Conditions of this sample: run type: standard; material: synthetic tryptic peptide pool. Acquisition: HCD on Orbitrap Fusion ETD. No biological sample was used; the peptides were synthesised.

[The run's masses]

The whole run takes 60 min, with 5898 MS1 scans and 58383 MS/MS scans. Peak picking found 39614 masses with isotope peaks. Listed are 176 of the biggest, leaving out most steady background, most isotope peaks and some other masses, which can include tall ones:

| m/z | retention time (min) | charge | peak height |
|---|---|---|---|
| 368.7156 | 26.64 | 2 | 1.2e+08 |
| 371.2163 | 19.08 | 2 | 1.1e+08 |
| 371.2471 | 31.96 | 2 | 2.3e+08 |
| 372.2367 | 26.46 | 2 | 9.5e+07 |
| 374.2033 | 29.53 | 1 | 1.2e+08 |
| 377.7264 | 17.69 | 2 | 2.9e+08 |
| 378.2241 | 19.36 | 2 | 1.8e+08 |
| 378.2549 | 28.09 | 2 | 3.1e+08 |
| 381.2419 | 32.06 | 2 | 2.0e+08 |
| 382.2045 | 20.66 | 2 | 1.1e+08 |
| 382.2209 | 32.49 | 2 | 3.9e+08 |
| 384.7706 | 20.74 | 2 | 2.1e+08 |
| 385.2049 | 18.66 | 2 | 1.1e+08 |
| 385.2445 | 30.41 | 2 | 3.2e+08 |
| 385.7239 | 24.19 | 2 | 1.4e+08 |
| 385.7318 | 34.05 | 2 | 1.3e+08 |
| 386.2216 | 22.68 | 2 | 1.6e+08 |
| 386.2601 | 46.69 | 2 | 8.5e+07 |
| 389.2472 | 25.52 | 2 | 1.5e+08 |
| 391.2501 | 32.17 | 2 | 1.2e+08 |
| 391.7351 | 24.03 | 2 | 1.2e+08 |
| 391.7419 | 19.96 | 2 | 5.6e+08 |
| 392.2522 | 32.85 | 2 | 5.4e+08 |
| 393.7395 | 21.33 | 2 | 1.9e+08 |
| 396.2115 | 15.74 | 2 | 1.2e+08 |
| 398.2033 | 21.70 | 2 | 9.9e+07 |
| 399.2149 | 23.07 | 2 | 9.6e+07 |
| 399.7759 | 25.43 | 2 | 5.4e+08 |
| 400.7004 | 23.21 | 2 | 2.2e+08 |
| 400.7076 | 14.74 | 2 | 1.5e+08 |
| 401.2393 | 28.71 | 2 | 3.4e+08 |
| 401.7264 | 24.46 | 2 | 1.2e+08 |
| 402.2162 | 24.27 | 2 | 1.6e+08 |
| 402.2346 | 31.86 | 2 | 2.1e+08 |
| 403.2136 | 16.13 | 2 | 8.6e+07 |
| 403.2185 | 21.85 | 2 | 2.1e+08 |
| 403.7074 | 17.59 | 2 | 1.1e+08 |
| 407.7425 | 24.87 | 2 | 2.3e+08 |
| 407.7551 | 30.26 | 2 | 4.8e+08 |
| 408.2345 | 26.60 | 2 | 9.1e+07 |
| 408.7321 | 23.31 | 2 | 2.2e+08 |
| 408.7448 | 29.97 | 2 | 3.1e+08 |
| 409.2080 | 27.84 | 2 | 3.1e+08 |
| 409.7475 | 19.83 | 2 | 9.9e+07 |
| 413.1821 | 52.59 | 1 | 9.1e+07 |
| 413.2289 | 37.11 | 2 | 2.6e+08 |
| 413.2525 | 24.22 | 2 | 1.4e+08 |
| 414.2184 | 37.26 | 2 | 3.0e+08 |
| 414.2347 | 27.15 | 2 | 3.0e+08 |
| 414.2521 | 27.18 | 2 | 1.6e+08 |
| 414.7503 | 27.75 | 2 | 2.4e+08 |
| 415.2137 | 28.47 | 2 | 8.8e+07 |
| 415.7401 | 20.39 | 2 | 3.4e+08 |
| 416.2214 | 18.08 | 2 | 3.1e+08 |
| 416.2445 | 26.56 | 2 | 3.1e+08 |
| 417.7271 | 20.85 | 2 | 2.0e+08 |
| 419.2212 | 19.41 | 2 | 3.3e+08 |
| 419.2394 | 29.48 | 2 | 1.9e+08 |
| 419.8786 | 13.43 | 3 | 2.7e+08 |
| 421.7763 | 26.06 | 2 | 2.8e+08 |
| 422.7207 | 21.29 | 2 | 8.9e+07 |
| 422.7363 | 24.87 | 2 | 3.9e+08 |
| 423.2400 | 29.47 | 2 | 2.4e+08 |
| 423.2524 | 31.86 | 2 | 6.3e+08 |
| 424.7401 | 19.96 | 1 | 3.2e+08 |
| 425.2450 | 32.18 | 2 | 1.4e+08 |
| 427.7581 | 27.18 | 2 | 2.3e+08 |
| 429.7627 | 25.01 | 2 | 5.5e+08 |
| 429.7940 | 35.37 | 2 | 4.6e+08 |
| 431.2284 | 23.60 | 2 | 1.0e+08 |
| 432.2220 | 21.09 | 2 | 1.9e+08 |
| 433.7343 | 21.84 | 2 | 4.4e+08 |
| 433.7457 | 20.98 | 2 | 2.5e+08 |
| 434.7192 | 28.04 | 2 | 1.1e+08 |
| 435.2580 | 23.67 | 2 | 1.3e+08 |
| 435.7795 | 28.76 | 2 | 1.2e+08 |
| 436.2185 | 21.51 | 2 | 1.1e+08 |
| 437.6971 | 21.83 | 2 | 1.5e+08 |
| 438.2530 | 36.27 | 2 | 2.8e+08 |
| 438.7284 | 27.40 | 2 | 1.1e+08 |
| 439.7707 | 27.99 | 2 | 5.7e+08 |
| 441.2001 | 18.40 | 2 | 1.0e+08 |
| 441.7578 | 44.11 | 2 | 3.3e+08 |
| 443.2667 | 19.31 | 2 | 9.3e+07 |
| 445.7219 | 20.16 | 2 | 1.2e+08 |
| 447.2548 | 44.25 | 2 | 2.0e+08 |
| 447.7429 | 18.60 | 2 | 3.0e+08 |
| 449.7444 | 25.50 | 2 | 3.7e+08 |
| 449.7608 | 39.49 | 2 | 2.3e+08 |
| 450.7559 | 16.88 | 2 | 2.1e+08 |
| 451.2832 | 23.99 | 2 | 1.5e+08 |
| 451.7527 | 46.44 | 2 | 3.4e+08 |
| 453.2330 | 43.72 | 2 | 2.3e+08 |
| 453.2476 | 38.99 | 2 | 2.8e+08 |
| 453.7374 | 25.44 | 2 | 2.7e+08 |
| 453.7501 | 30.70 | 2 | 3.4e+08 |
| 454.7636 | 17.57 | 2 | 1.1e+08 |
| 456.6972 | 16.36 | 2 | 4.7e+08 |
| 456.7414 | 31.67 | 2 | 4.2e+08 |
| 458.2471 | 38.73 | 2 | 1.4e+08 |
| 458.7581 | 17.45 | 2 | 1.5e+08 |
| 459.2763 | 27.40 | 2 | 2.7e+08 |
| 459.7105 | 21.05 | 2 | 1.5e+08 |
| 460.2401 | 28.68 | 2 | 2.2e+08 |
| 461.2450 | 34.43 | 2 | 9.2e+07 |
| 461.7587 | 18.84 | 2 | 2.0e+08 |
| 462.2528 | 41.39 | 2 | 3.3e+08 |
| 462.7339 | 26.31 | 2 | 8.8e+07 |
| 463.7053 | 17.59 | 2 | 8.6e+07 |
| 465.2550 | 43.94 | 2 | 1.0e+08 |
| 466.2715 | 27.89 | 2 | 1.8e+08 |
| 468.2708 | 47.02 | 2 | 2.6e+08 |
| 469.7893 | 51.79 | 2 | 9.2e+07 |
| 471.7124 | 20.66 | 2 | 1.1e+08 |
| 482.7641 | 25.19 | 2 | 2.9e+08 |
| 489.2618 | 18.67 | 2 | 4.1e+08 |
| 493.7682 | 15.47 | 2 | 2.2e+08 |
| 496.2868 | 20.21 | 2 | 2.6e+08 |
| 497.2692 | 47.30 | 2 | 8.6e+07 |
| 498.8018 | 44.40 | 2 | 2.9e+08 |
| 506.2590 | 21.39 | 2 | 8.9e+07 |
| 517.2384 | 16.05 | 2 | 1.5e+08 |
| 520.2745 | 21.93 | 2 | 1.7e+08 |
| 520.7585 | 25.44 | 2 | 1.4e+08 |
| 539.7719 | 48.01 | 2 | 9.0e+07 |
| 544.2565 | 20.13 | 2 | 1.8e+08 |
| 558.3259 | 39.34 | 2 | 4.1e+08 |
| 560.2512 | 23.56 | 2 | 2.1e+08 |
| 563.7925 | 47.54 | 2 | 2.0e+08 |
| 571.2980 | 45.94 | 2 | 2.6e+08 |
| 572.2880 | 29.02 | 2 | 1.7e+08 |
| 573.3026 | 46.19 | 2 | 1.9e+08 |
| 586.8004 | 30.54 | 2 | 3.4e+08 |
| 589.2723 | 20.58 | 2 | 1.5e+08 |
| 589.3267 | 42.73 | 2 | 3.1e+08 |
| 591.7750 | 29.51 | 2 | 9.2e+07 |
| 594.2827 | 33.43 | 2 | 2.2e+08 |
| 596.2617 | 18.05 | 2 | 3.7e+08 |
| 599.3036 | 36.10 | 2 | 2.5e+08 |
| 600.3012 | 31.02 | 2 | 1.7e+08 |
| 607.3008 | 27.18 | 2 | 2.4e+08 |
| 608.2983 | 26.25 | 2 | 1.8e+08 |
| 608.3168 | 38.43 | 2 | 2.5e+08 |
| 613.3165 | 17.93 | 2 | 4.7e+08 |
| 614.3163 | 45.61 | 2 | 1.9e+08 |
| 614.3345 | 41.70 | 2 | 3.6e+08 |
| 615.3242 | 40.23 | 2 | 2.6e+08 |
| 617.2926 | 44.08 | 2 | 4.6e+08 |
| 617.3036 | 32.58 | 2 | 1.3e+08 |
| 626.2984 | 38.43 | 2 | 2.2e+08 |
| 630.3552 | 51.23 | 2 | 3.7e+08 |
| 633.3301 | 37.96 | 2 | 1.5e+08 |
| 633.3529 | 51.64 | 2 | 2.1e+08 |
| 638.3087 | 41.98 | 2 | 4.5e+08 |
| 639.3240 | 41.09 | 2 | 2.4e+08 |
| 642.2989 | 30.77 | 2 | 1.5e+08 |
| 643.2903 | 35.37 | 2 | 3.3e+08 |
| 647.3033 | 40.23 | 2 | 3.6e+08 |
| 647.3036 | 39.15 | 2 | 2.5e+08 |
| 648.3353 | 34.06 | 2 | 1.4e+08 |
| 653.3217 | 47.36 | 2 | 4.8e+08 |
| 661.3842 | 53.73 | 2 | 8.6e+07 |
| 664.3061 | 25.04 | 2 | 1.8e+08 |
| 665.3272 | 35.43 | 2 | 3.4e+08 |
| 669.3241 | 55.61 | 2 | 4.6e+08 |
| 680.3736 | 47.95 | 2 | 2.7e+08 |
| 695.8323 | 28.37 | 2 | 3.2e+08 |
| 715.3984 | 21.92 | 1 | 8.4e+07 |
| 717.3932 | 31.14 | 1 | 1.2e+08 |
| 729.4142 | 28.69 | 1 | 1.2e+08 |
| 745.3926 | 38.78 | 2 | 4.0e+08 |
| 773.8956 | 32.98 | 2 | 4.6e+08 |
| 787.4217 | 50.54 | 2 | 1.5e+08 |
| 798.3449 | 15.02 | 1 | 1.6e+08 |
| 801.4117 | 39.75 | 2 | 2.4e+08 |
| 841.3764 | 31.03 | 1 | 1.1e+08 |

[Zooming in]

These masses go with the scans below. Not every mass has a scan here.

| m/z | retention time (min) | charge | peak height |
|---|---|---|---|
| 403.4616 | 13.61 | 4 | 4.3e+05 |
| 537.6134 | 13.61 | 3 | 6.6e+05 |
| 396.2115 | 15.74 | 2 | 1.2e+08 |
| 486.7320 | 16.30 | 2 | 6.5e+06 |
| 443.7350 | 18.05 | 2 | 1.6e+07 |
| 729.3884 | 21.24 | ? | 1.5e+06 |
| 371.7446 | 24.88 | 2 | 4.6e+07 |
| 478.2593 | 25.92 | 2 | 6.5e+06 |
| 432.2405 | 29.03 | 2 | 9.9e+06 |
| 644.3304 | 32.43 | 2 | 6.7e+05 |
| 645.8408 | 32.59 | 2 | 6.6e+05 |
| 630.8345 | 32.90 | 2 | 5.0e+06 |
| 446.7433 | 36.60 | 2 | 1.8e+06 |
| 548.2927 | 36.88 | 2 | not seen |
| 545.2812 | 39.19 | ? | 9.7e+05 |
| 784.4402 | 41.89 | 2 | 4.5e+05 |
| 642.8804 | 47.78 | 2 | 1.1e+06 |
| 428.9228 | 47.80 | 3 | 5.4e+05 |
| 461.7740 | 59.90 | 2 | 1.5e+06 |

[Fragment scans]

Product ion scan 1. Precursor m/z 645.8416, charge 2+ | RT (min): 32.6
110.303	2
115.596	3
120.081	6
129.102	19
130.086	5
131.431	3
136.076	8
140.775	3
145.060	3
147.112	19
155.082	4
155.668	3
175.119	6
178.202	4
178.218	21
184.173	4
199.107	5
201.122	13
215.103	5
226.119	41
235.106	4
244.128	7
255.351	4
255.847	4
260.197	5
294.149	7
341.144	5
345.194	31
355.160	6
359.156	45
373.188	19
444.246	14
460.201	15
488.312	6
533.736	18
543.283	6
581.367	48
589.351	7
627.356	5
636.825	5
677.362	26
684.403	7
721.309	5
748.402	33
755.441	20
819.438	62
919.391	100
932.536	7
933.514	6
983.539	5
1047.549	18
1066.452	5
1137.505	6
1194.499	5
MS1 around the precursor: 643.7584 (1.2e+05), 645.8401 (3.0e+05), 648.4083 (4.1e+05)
Assignment: SGVDIAAGNM(+15.99)LVK (confident)
Annotated peaks:
129.10: y1-H2O
130.09: y1-NH3
145.06: b2
147.11: y1
226.12: b3-H2O
244.13: b3
341.14: b4-H2O
359.16: b4
543.28: b6
636.83: prec-H2O²⁺
677.36: y6
684.40: y7-CH4SO
748.40: y7
755.44: y8-CH4SO
819.44: y8
1047.55: y10

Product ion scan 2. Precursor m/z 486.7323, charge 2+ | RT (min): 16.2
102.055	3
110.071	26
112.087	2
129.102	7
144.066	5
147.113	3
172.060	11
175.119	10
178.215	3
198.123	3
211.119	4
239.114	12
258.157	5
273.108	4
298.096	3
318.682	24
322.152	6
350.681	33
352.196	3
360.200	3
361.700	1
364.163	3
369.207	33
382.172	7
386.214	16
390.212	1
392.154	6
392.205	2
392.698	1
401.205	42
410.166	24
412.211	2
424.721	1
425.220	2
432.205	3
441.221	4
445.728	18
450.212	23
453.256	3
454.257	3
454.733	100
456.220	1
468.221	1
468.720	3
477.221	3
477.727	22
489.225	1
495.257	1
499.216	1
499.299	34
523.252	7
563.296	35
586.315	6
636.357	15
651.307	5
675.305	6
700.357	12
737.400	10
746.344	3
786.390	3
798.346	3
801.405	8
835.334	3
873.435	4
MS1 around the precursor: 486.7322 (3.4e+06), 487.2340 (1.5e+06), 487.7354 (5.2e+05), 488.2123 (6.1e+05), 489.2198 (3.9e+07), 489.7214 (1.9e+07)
Assignment: (+42.01)-ETHLQM(+15.99)R (fairly confident)
Annotated peaks:
102.06: imm(E)
110.07: imm(H)
112.09: imm(R-NH3)
144.07: a1
172.06: b1
175.12: y1
211.12: TH-CO internal
239.11: TH internal
258.16: y2-CH4SO
273.11: b2
318.68: y5-CH4SO²⁺
322.15: y2
350.68: y5²⁺
352.20: THL internal
369.21: y6-CH4SO²⁺
382.17: a3
386.21: y3-CH4SO
392.15: b3-H2O
401.21: y6²⁺
410.17: b3
432.21: y3-H2O
450.21: y3
454.73: prec-CH4SO²⁺
477.73: prec-H2O²⁺
495.26: a4
499.30: y4-CH4SO
523.25: b4
563.30: y4
636.36: y5-CH4SO
651.31: b5
700.36: y5
737.40: y6-CH4SO
798.35: b6
801.41: y6

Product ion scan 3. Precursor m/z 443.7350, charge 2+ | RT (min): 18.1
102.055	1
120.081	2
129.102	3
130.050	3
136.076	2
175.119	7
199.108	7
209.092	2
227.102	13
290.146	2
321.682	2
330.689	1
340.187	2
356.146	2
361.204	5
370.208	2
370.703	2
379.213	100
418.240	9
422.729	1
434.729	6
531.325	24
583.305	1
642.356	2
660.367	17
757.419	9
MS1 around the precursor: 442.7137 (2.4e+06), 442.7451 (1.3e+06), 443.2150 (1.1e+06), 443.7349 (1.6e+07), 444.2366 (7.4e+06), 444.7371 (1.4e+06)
Assignment: (+42.01)-SPELKDR (fairly confident)
Annotated peaks:
102.06: a1
130.05: b1
175.12: y1
199.11: a2
209.09: b2-H2O
227.10: b2
290.15: y2
321.68: y5-H2O²⁺
330.69: y5²⁺
340.19: PEL internal
356.15: b3
370.21: y6-H2O²⁺
370.70: y6-NH3²⁺
379.21: y6²⁺
418.24: y3
434.73: prec-H2O²⁺
531.33: y4
583.31: PELKD internal
642.36: y5-H2O
660.37: y5
757.42: y6

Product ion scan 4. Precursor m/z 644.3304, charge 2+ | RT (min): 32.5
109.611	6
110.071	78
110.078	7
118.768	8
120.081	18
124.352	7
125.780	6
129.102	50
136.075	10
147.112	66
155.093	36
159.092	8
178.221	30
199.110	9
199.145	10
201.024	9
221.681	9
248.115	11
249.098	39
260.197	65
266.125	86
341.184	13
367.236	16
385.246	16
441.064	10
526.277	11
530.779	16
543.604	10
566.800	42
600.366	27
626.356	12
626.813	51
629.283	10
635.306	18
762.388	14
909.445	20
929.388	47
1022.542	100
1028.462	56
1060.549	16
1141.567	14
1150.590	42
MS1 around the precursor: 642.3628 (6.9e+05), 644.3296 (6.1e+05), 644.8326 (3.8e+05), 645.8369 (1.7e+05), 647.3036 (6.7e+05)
Assignment: HQLFC(+57.02)QDVLK (confident)
Annotated peaks:
110.07: imm(H)
120.08: imm(F)
129.10: y1-H2O
147.11: y1
248.12: b2-H2O
249.10: b2-NH3
260.20: y2
266.13: b2
526.28: b4
566.80: y9-H2O²⁺
762.39: y6
909.45: y7
929.39: b7
1022.54: y8
1028.46: b8
1150.59: y9

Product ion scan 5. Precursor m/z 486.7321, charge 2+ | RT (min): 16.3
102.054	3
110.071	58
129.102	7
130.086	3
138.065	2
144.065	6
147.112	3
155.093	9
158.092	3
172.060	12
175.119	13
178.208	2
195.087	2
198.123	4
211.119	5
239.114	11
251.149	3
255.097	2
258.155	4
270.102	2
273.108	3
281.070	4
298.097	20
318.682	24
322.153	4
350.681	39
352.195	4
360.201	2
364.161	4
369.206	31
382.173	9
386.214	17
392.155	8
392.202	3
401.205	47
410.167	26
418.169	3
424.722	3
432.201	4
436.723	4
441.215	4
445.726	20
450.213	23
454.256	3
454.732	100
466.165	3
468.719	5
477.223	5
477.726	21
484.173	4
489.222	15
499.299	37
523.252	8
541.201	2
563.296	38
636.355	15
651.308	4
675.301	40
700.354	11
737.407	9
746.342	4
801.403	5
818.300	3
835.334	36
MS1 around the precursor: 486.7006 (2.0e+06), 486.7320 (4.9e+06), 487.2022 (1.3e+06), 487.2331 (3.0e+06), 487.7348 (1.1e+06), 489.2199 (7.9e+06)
The same precursor as scan 2 and at about the same time. Shared peaks include scan 2's y1, y2, y3, y4, y5, y5²⁺, y6 and y6²⁺.
Assignment: (+42.01)-ETHLQM(+15.99)R (fairly confident)
Annotated peaks:
102.05: imm(E)
110.07: imm(H)
144.07: a1
158.09: y1-NH3
172.06: b1
175.12: y1
211.12: TH-CO internal
239.11: TH internal
251.15: HL internal
255.10: b2-H2O
258.16: y2-CH4SO
273.11: b2
318.68: y5-CH4SO²⁺
322.15: y2
350.68: y5²⁺
352.20: THL internal
369.21: y6-CH4SO²⁺
382.17: a3
386.21: y3-CH4SO
392.16: b3-H2O
392.20: y6-H2O²⁺
401.21: y6²⁺
410.17: b3
432.20: y3-H2O
450.21: y3
454.73: prec-CH4SO²⁺
477.73: prec-H2O²⁺
499.30: y4-CH4SO
523.25: b4
563.30: y4
636.36: y5-CH4SO
651.31: b5
700.35: y5
737.41: y6-CH4SO
801.40: y6

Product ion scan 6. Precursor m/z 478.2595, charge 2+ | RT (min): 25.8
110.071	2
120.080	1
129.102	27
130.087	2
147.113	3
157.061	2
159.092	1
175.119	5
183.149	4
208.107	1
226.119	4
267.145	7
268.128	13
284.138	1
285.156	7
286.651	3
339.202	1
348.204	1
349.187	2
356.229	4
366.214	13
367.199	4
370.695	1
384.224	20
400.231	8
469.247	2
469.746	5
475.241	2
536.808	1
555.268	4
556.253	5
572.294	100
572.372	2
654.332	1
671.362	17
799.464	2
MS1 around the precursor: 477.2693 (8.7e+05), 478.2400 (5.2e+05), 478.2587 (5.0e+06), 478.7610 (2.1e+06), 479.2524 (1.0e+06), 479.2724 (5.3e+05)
Assignment: (+42.01)-NKVPWNR (fairly confident)
Annotated peaks:
157.06: b1
159.09: imm(W)
175.12: y1
267.15: b2-H2O
268.13: b2-NH3
284.14: PW internal
285.16: b2
286.65: y4²⁺
356.23: a3
366.21: b3-H2O
367.20: b3-NH3
384.22: b3
400.23: y6²⁺
469.75: prec-NH3²⁺
475.24: y3
555.27: y4-NH3
572.29: y4
654.33: y5-NH3
671.36: y5
799.46: y6

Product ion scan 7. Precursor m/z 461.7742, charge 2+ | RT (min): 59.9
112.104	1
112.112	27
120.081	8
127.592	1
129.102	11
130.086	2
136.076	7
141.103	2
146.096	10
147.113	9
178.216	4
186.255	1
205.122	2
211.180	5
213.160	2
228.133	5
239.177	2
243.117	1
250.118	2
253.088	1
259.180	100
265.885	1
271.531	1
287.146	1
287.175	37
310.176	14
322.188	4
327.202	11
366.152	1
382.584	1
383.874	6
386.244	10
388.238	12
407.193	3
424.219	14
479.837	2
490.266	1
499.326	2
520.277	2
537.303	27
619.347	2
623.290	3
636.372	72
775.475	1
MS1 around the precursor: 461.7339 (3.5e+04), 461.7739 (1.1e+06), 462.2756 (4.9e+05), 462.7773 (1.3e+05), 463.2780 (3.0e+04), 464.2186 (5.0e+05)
Assignment: unidentified

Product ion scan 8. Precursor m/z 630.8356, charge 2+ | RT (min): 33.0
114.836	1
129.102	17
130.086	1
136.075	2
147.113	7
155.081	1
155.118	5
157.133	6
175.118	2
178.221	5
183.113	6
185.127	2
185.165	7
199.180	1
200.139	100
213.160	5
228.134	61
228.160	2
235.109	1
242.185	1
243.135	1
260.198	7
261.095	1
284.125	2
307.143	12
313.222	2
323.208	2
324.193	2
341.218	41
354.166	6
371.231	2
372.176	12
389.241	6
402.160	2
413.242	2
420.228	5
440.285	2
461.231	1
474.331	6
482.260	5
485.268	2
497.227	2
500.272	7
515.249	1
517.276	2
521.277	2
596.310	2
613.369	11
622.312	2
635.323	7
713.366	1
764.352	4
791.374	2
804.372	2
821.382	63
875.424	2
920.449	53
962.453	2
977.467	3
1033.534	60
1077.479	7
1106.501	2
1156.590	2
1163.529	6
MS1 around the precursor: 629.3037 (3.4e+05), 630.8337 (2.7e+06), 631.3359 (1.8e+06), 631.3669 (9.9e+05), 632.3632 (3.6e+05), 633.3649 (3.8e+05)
Assignment: NILVGENTLC(+57.02)K (confident)
Annotated peaks:
129.10: y1-H2O
130.09: y1-NH3
147.11: y1
185.17: LV-CO internal
200.14: a2
213.16: LV internal
228.13: b2
307.14: y2
313.22: a3
323.21: b3-H2O
324.19: b3-NH3
341.22: b3
402.16: GENT internal
420.23: y3
440.29: b4
517.28: y9²⁺
521.28: y4
635.32: y5
821.38: y7
920.45: y8
1033.53: y9

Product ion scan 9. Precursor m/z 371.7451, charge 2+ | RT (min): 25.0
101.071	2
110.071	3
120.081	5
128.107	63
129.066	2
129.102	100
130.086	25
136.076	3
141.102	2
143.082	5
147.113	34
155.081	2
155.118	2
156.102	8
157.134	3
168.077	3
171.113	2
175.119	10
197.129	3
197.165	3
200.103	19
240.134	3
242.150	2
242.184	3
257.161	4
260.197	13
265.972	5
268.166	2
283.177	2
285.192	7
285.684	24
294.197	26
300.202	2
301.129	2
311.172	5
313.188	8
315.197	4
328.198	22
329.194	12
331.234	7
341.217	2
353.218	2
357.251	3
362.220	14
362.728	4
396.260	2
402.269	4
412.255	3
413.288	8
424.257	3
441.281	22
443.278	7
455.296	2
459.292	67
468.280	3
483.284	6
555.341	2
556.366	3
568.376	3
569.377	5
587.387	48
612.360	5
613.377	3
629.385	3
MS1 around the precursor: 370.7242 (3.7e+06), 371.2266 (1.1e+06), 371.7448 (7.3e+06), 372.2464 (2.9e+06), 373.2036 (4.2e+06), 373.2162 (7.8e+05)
Assignment: (+42.01)-IKGAALK (fairly confident)
Annotated peaks:
101.07: GA-CO internal
128.11: a1
129.07: GA internal
129.10: y1-H2O
130.09: y1-NH3
143.08: AA internal
147.11: y1
156.10: b1
200.10: GAA internal
242.15: b5²⁺
242.18: y2-H2O
257.16: KGA internal
260.20: y2
285.68: y6-NH3²⁺
294.20: y6²⁺
313.19: GAAL internal
328.20: KGAA internal
331.23: y3
341.22: b3
402.27: y4
412.26: b4
459.29: y5
587.39: y6

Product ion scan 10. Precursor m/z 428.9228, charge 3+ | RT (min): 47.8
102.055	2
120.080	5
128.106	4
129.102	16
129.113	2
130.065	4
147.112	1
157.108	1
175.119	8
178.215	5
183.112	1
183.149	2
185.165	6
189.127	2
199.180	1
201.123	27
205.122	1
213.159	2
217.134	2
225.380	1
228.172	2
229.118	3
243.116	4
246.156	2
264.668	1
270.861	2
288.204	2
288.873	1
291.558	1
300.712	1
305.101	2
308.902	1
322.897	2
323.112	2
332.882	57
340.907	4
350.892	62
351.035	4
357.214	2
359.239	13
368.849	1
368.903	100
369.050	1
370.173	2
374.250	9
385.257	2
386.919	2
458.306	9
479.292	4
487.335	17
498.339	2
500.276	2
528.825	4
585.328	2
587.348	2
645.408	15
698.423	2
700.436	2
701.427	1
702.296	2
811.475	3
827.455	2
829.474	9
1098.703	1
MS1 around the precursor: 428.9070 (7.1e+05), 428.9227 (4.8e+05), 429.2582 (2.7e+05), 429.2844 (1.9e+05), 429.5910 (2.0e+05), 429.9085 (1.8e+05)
Assignment: DIVKELEVAIR (confident)
Annotated peaks:
102.06: imm(E)
129.11: imm(R)
157.11: y1-H2O
175.12: y1
201.12: a2
229.12: b2
288.20: y2
359.24: y3
458.31: y4
479.29: y8²⁺
528.83: y9²⁺
585.33: b5
587.35: y5
700.44: y6
811.48: y7-H2O
827.46: b7
829.47: y7

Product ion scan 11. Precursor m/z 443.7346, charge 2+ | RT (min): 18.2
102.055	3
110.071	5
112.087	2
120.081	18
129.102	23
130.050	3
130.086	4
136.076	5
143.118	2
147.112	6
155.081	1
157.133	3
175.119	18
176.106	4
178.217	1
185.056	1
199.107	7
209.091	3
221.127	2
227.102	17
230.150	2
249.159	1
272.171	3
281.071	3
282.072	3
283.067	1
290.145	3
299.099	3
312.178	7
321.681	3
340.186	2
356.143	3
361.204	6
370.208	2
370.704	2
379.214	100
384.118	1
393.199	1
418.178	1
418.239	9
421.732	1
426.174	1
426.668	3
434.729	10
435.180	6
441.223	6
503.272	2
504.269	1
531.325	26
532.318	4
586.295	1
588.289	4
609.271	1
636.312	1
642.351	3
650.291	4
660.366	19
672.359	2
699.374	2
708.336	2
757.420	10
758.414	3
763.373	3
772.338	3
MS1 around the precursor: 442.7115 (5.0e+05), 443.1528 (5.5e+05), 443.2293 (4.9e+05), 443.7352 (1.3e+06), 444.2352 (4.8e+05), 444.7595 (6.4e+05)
The same precursor as scan 3 and at about the same time. Shared peaks include scan 3's b3, y1, y2, y3, y4, y5, y6 and y6²⁺.
Assignment: (+42.01)-SPELKDR (fairly confident)
Annotated peaks:
102.06: a1
112.09: imm(R-NH3)
130.05: b1
175.12: y1
199.11: a2
209.09: b2-H2O
227.10: b2
290.15: y2
321.68: y5-H2O²⁺
340.19: PEL internal
356.14: b3
370.21: y6-H2O²⁺
370.70: y6-NH3²⁺
379.21: y6²⁺
418.24: y3
434.73: prec-H2O²⁺
531.33: y4
642.35: y5-H2O
660.37: y5
757.42: y6

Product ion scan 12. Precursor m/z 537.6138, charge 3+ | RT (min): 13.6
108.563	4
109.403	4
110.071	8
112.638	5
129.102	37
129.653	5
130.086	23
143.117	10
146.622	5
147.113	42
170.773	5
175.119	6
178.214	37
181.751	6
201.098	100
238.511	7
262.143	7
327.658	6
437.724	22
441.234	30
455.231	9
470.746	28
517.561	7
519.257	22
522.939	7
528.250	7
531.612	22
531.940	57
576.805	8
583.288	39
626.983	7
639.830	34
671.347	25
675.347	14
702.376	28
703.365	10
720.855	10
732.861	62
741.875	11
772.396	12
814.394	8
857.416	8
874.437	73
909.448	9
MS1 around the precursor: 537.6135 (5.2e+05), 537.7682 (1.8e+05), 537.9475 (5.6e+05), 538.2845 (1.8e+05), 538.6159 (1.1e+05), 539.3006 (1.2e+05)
Assignment: GLSRQETHQQLADK (confident)
Annotated peaks:
110.07: imm(H)
129.10: y1-H2O
130.09: y1-NH3
143.12: a2
147.11: y1
262.14: y2
455.23: b8²⁺
470.75: y8²⁺
519.26: b9²⁺
531.61: prec-H2O³⁺
531.94: prec-NH3³⁺
583.29: b10²⁺
639.83: b11²⁺
671.35: b6
675.35: b12²⁺
702.38: y6
720.86: y12²⁺
732.86: b13²⁺
772.40: b7
909.45: b8

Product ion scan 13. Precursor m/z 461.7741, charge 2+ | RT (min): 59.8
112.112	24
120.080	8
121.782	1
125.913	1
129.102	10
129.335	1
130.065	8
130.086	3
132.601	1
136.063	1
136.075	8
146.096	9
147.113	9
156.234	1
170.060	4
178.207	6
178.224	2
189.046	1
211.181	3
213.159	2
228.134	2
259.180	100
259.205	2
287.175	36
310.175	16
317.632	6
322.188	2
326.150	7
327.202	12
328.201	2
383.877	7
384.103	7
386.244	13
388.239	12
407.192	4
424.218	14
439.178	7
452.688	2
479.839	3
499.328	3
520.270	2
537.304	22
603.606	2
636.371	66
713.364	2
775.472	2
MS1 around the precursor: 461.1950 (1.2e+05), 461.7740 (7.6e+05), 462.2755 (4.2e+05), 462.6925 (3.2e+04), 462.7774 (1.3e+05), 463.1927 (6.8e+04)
Assignment: no confident match

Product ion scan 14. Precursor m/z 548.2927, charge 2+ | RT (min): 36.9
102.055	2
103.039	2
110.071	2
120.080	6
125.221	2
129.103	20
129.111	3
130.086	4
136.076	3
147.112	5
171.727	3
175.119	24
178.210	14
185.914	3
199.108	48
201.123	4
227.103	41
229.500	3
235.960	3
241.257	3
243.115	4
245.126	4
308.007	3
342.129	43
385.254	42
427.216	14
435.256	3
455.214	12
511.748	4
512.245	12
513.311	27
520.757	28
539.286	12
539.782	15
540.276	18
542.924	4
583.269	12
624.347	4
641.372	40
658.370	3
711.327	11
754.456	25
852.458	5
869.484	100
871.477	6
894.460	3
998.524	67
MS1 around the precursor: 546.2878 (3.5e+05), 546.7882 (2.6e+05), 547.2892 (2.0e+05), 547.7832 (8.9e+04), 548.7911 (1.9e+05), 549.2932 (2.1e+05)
Assignment: PEDLQQPLR (confident)
Annotated peaks:
102.06: imm(E)
175.12: y1
199.11: a2
227.10: b2
342.13: b3
385.25: y3
427.22: a4
455.21: b4
513.31: y4
539.29: prec-H2O²⁺
539.78: prec-NH3²⁺
583.27: b5
624.35: y5-NH3
641.37: y5
711.33: b6
754.46: y6
852.46: y7-NH3
869.48: y7
998.52: y8

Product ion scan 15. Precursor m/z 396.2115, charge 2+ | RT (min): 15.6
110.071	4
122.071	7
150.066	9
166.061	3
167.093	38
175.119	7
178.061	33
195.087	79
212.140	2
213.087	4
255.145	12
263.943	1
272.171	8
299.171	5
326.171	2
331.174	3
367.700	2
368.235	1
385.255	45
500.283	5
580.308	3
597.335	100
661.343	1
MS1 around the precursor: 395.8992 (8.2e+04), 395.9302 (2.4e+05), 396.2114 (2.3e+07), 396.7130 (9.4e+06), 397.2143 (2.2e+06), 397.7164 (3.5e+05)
Assignment: GHPDIPR (tentative); alternatively GHPDLPR (tentative)
These differ only by I and L, which have the same mass.
Annotated peaks (top candidate):
110.07: imm(H)
167.09: a2
175.12: y1
195.09: b2
213.09: PD internal
255.15: y2-NH3
272.17: y2
299.17: y5²⁺
326.17: PDI internal
367.70: y6²⁺
385.26: y3
500.28: y4
580.31: y5-NH3
597.34: y5

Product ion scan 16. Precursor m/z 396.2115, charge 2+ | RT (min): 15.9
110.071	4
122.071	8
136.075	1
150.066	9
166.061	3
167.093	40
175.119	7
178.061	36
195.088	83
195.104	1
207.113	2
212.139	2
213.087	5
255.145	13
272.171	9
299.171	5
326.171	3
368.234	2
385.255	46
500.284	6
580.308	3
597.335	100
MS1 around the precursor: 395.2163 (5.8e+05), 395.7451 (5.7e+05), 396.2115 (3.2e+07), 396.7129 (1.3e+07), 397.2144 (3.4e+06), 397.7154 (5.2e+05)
Assignment: GHPDIPR (tentative); alternatively GHPDLPR (tentative)
These differ only by I and L, which have the same mass.
Annotated peaks (top candidate):
110.07: imm(H)
167.09: a2
175.12: y1
195.09: b2
213.09: PD internal
255.15: y2-NH3
272.17: y2
299.17: y5²⁺
326.17: PDI internal
385.26: y3
500.28: y4
580.31: y5-NH3
597.34: y5

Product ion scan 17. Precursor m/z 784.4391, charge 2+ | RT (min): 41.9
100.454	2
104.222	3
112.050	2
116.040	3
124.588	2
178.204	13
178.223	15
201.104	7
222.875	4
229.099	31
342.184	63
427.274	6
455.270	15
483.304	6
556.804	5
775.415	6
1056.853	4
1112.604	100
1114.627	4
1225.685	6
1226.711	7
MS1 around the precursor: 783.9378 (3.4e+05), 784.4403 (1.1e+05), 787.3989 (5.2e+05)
Assignment: PMLLPTTIQPQTAR via the M+1 peak (doubtful)
Annotated peaks:
201.10: a2
229.10: b2
342.18: b3
427.27: a4
455.27: b4
556.80: y10²⁺
775.42: prec-NH3²⁺
1112.60: y10
1225.69: y11

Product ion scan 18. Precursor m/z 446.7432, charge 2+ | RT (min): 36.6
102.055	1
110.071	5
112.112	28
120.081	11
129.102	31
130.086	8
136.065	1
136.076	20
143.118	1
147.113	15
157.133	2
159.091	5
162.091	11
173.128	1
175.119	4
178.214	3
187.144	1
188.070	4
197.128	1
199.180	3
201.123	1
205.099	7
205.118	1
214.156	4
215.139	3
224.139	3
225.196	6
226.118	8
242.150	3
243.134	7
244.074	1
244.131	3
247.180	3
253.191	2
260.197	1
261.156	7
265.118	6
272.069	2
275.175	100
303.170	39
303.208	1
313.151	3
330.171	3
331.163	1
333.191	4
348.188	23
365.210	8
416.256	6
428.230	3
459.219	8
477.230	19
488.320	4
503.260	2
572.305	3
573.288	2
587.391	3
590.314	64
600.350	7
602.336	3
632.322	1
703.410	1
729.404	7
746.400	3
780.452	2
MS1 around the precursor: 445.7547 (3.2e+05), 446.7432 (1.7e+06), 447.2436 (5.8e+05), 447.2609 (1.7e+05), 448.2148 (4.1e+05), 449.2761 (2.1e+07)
Assignment: no peptide assigned

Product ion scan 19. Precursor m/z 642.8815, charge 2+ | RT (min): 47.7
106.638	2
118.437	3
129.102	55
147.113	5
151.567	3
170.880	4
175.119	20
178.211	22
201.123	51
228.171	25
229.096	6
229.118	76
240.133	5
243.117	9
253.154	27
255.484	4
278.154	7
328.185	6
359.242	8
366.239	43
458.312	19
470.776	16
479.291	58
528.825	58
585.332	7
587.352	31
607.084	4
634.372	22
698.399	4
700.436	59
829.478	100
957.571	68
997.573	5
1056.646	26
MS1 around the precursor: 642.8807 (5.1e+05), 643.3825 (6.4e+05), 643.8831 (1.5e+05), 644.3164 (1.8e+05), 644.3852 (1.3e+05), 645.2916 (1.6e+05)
The same neutral mass as scan 10, at another charge and at about the same time. The peaks in common include scan 10's y1, y3, y4, y5, y6, y7, y8²⁺ and y9²⁺.
Assignment: DIVKELEVAIR (confident)
Annotated peaks:
175.12: y1
201.12: a2
228.17: VK internal
229.12: b2
328.19: b3
359.24: y3
458.31: y4
470.78: y8-NH3²⁺
479.29: y8²⁺
528.83: y9²⁺
585.33: b5
587.35: y5
634.37: prec-NH3²⁺
698.40: b6
700.44: y6
829.48: y7
957.57: y8
997.57: b9
1056.65: y9

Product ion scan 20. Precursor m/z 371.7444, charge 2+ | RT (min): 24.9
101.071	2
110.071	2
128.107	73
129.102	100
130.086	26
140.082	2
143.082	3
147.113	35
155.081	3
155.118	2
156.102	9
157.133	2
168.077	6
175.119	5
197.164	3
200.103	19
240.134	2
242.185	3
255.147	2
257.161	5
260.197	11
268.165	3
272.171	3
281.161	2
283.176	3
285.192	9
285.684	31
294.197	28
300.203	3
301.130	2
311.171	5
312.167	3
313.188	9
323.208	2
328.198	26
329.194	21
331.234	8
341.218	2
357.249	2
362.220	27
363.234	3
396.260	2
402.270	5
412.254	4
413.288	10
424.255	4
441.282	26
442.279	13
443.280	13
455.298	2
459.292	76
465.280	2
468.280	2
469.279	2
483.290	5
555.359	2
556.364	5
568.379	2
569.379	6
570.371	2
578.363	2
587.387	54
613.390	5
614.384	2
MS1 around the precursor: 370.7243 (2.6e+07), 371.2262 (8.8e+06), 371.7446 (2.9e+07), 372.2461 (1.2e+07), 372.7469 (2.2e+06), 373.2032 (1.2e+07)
Same precursor as scan 9 and at about the same time. Shared peaks include scan 9's b4, y1, y2, y3, y4, y5, y6 and y6²⁺.
Assignment: (+42.01)-IKGAALK (fairly confident)
Annotated peaks:
128.11: a1
129.10: y1-H2O
130.09: y1-NH3
143.08: AA internal
147.11: y1
156.10: b1
200.10: GAA internal
242.19: y2-H2O
257.16: KGA internal
260.20: y2
285.68: y6-NH3²⁺
294.20: y6²⁺
313.19: GAAL internal
323.21: b3-H2O
328.20: KGAA internal
331.23: y3
341.22: b3
363.23: prec-NH3²⁺
402.27: y4
412.25: b4
455.30: a5
459.29: y5
465.28: b5-H2O
483.29: b5
578.36: b6-H2O
587.39: y6

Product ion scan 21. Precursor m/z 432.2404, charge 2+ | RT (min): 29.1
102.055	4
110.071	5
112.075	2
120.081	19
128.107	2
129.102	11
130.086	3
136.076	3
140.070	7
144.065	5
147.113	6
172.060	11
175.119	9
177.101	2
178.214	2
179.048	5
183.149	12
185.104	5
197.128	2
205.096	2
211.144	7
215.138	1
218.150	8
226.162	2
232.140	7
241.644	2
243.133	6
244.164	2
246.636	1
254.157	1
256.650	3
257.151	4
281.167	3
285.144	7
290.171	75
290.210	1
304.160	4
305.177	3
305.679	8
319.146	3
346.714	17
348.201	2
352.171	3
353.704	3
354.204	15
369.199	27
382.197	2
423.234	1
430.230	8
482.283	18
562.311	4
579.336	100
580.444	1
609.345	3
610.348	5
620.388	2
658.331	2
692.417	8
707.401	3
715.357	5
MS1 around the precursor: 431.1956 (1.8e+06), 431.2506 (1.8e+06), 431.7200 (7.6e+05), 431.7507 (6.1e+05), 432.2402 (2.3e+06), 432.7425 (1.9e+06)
Assignment: (+42.01)-ELPLHGR (fairly confident)
Annotated peaks:
102.06: imm(E)
110.07: imm(H)
144.07: a1
172.06: b1
175.12: y1
183.15: LP-CO internal
211.14: LP internal
232.14: y2
241.64: y4²⁺
257.15: a2
285.14: b2
290.17: y5²⁺
346.71: y6²⁺
348.20: PLH internal
352.17: y3-NH3
354.20: a3
369.20: y3
382.20: b3
423.23: prec-H2O²⁺
482.28: y4
562.31: y5-NH3
579.34: y5
692.42: y6

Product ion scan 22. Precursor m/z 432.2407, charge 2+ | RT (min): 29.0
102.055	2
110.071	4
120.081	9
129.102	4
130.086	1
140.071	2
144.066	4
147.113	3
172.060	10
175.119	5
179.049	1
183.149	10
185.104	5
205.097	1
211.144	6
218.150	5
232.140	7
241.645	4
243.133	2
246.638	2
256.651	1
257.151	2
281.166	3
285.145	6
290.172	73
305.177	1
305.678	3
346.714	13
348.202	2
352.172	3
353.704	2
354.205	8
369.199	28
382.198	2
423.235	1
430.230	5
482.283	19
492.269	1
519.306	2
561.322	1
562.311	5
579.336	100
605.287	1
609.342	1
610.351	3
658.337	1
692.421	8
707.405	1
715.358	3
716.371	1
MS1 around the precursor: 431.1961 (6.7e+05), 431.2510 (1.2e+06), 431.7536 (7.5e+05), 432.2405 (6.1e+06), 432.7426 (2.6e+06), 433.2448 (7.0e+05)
The same precursor as scan 21 and at about the same time. Shared peaks include that scan's y2, y3, y4, y4²⁺, y5, y5²⁺, y6 and y6²⁺.
Assignment: (+42.01)-ELPLHGR (fairly confident)
Annotated peaks:
102.06: imm(E)
110.07: imm(H)
144.07: a1
172.06: b1
175.12: y1
183.15: LP-CO internal
211.14: LP internal
232.14: y2
241.65: y4²⁺
257.15: a2
285.15: b2
290.17: y5²⁺
346.71: y6²⁺
348.20: PLH internal
352.17: y3-NH3
354.21: a3
369.20: y3
382.20: b3
423.24: prec-H2O²⁺
482.28: y4
562.31: y5-NH3
579.34: y5
692.42: y6

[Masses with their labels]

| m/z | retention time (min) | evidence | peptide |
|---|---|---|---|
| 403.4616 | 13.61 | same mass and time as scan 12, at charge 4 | GLSRQETHQQLADK |
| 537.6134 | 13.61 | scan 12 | GLSRQETHQQLADK |
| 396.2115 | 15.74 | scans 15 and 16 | GHPDIPR (I or L uncertain) |
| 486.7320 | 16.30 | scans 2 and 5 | (+42.01)-ETHLQM(+15.99)R |
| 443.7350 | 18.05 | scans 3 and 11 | (+42.01)-SPELKDR |
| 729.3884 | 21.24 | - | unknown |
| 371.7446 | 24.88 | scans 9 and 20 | (+42.01)-IKGAALK |
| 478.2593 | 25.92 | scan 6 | (+42.01)-NKVPWNR |
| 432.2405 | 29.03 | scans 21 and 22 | (+42.01)-ELPLHGR |
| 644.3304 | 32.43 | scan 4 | HQLFC(+57.02)QDVLK |
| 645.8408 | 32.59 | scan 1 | SGVDIAAGNM(+15.99)LVK |
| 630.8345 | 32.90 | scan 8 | NILVGENTLC(+57.02)K |
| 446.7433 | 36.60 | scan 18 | unknown |
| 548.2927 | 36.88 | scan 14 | PEDLQQPLR |
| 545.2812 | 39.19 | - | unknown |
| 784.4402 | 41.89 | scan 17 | PMLLPTTIQPQTAR via the M+1 peak (only a guess) |
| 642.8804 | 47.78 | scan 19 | DIVKELEVAIR |
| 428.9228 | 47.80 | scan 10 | DIVKELEVAIR |
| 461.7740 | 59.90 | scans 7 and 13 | unknown |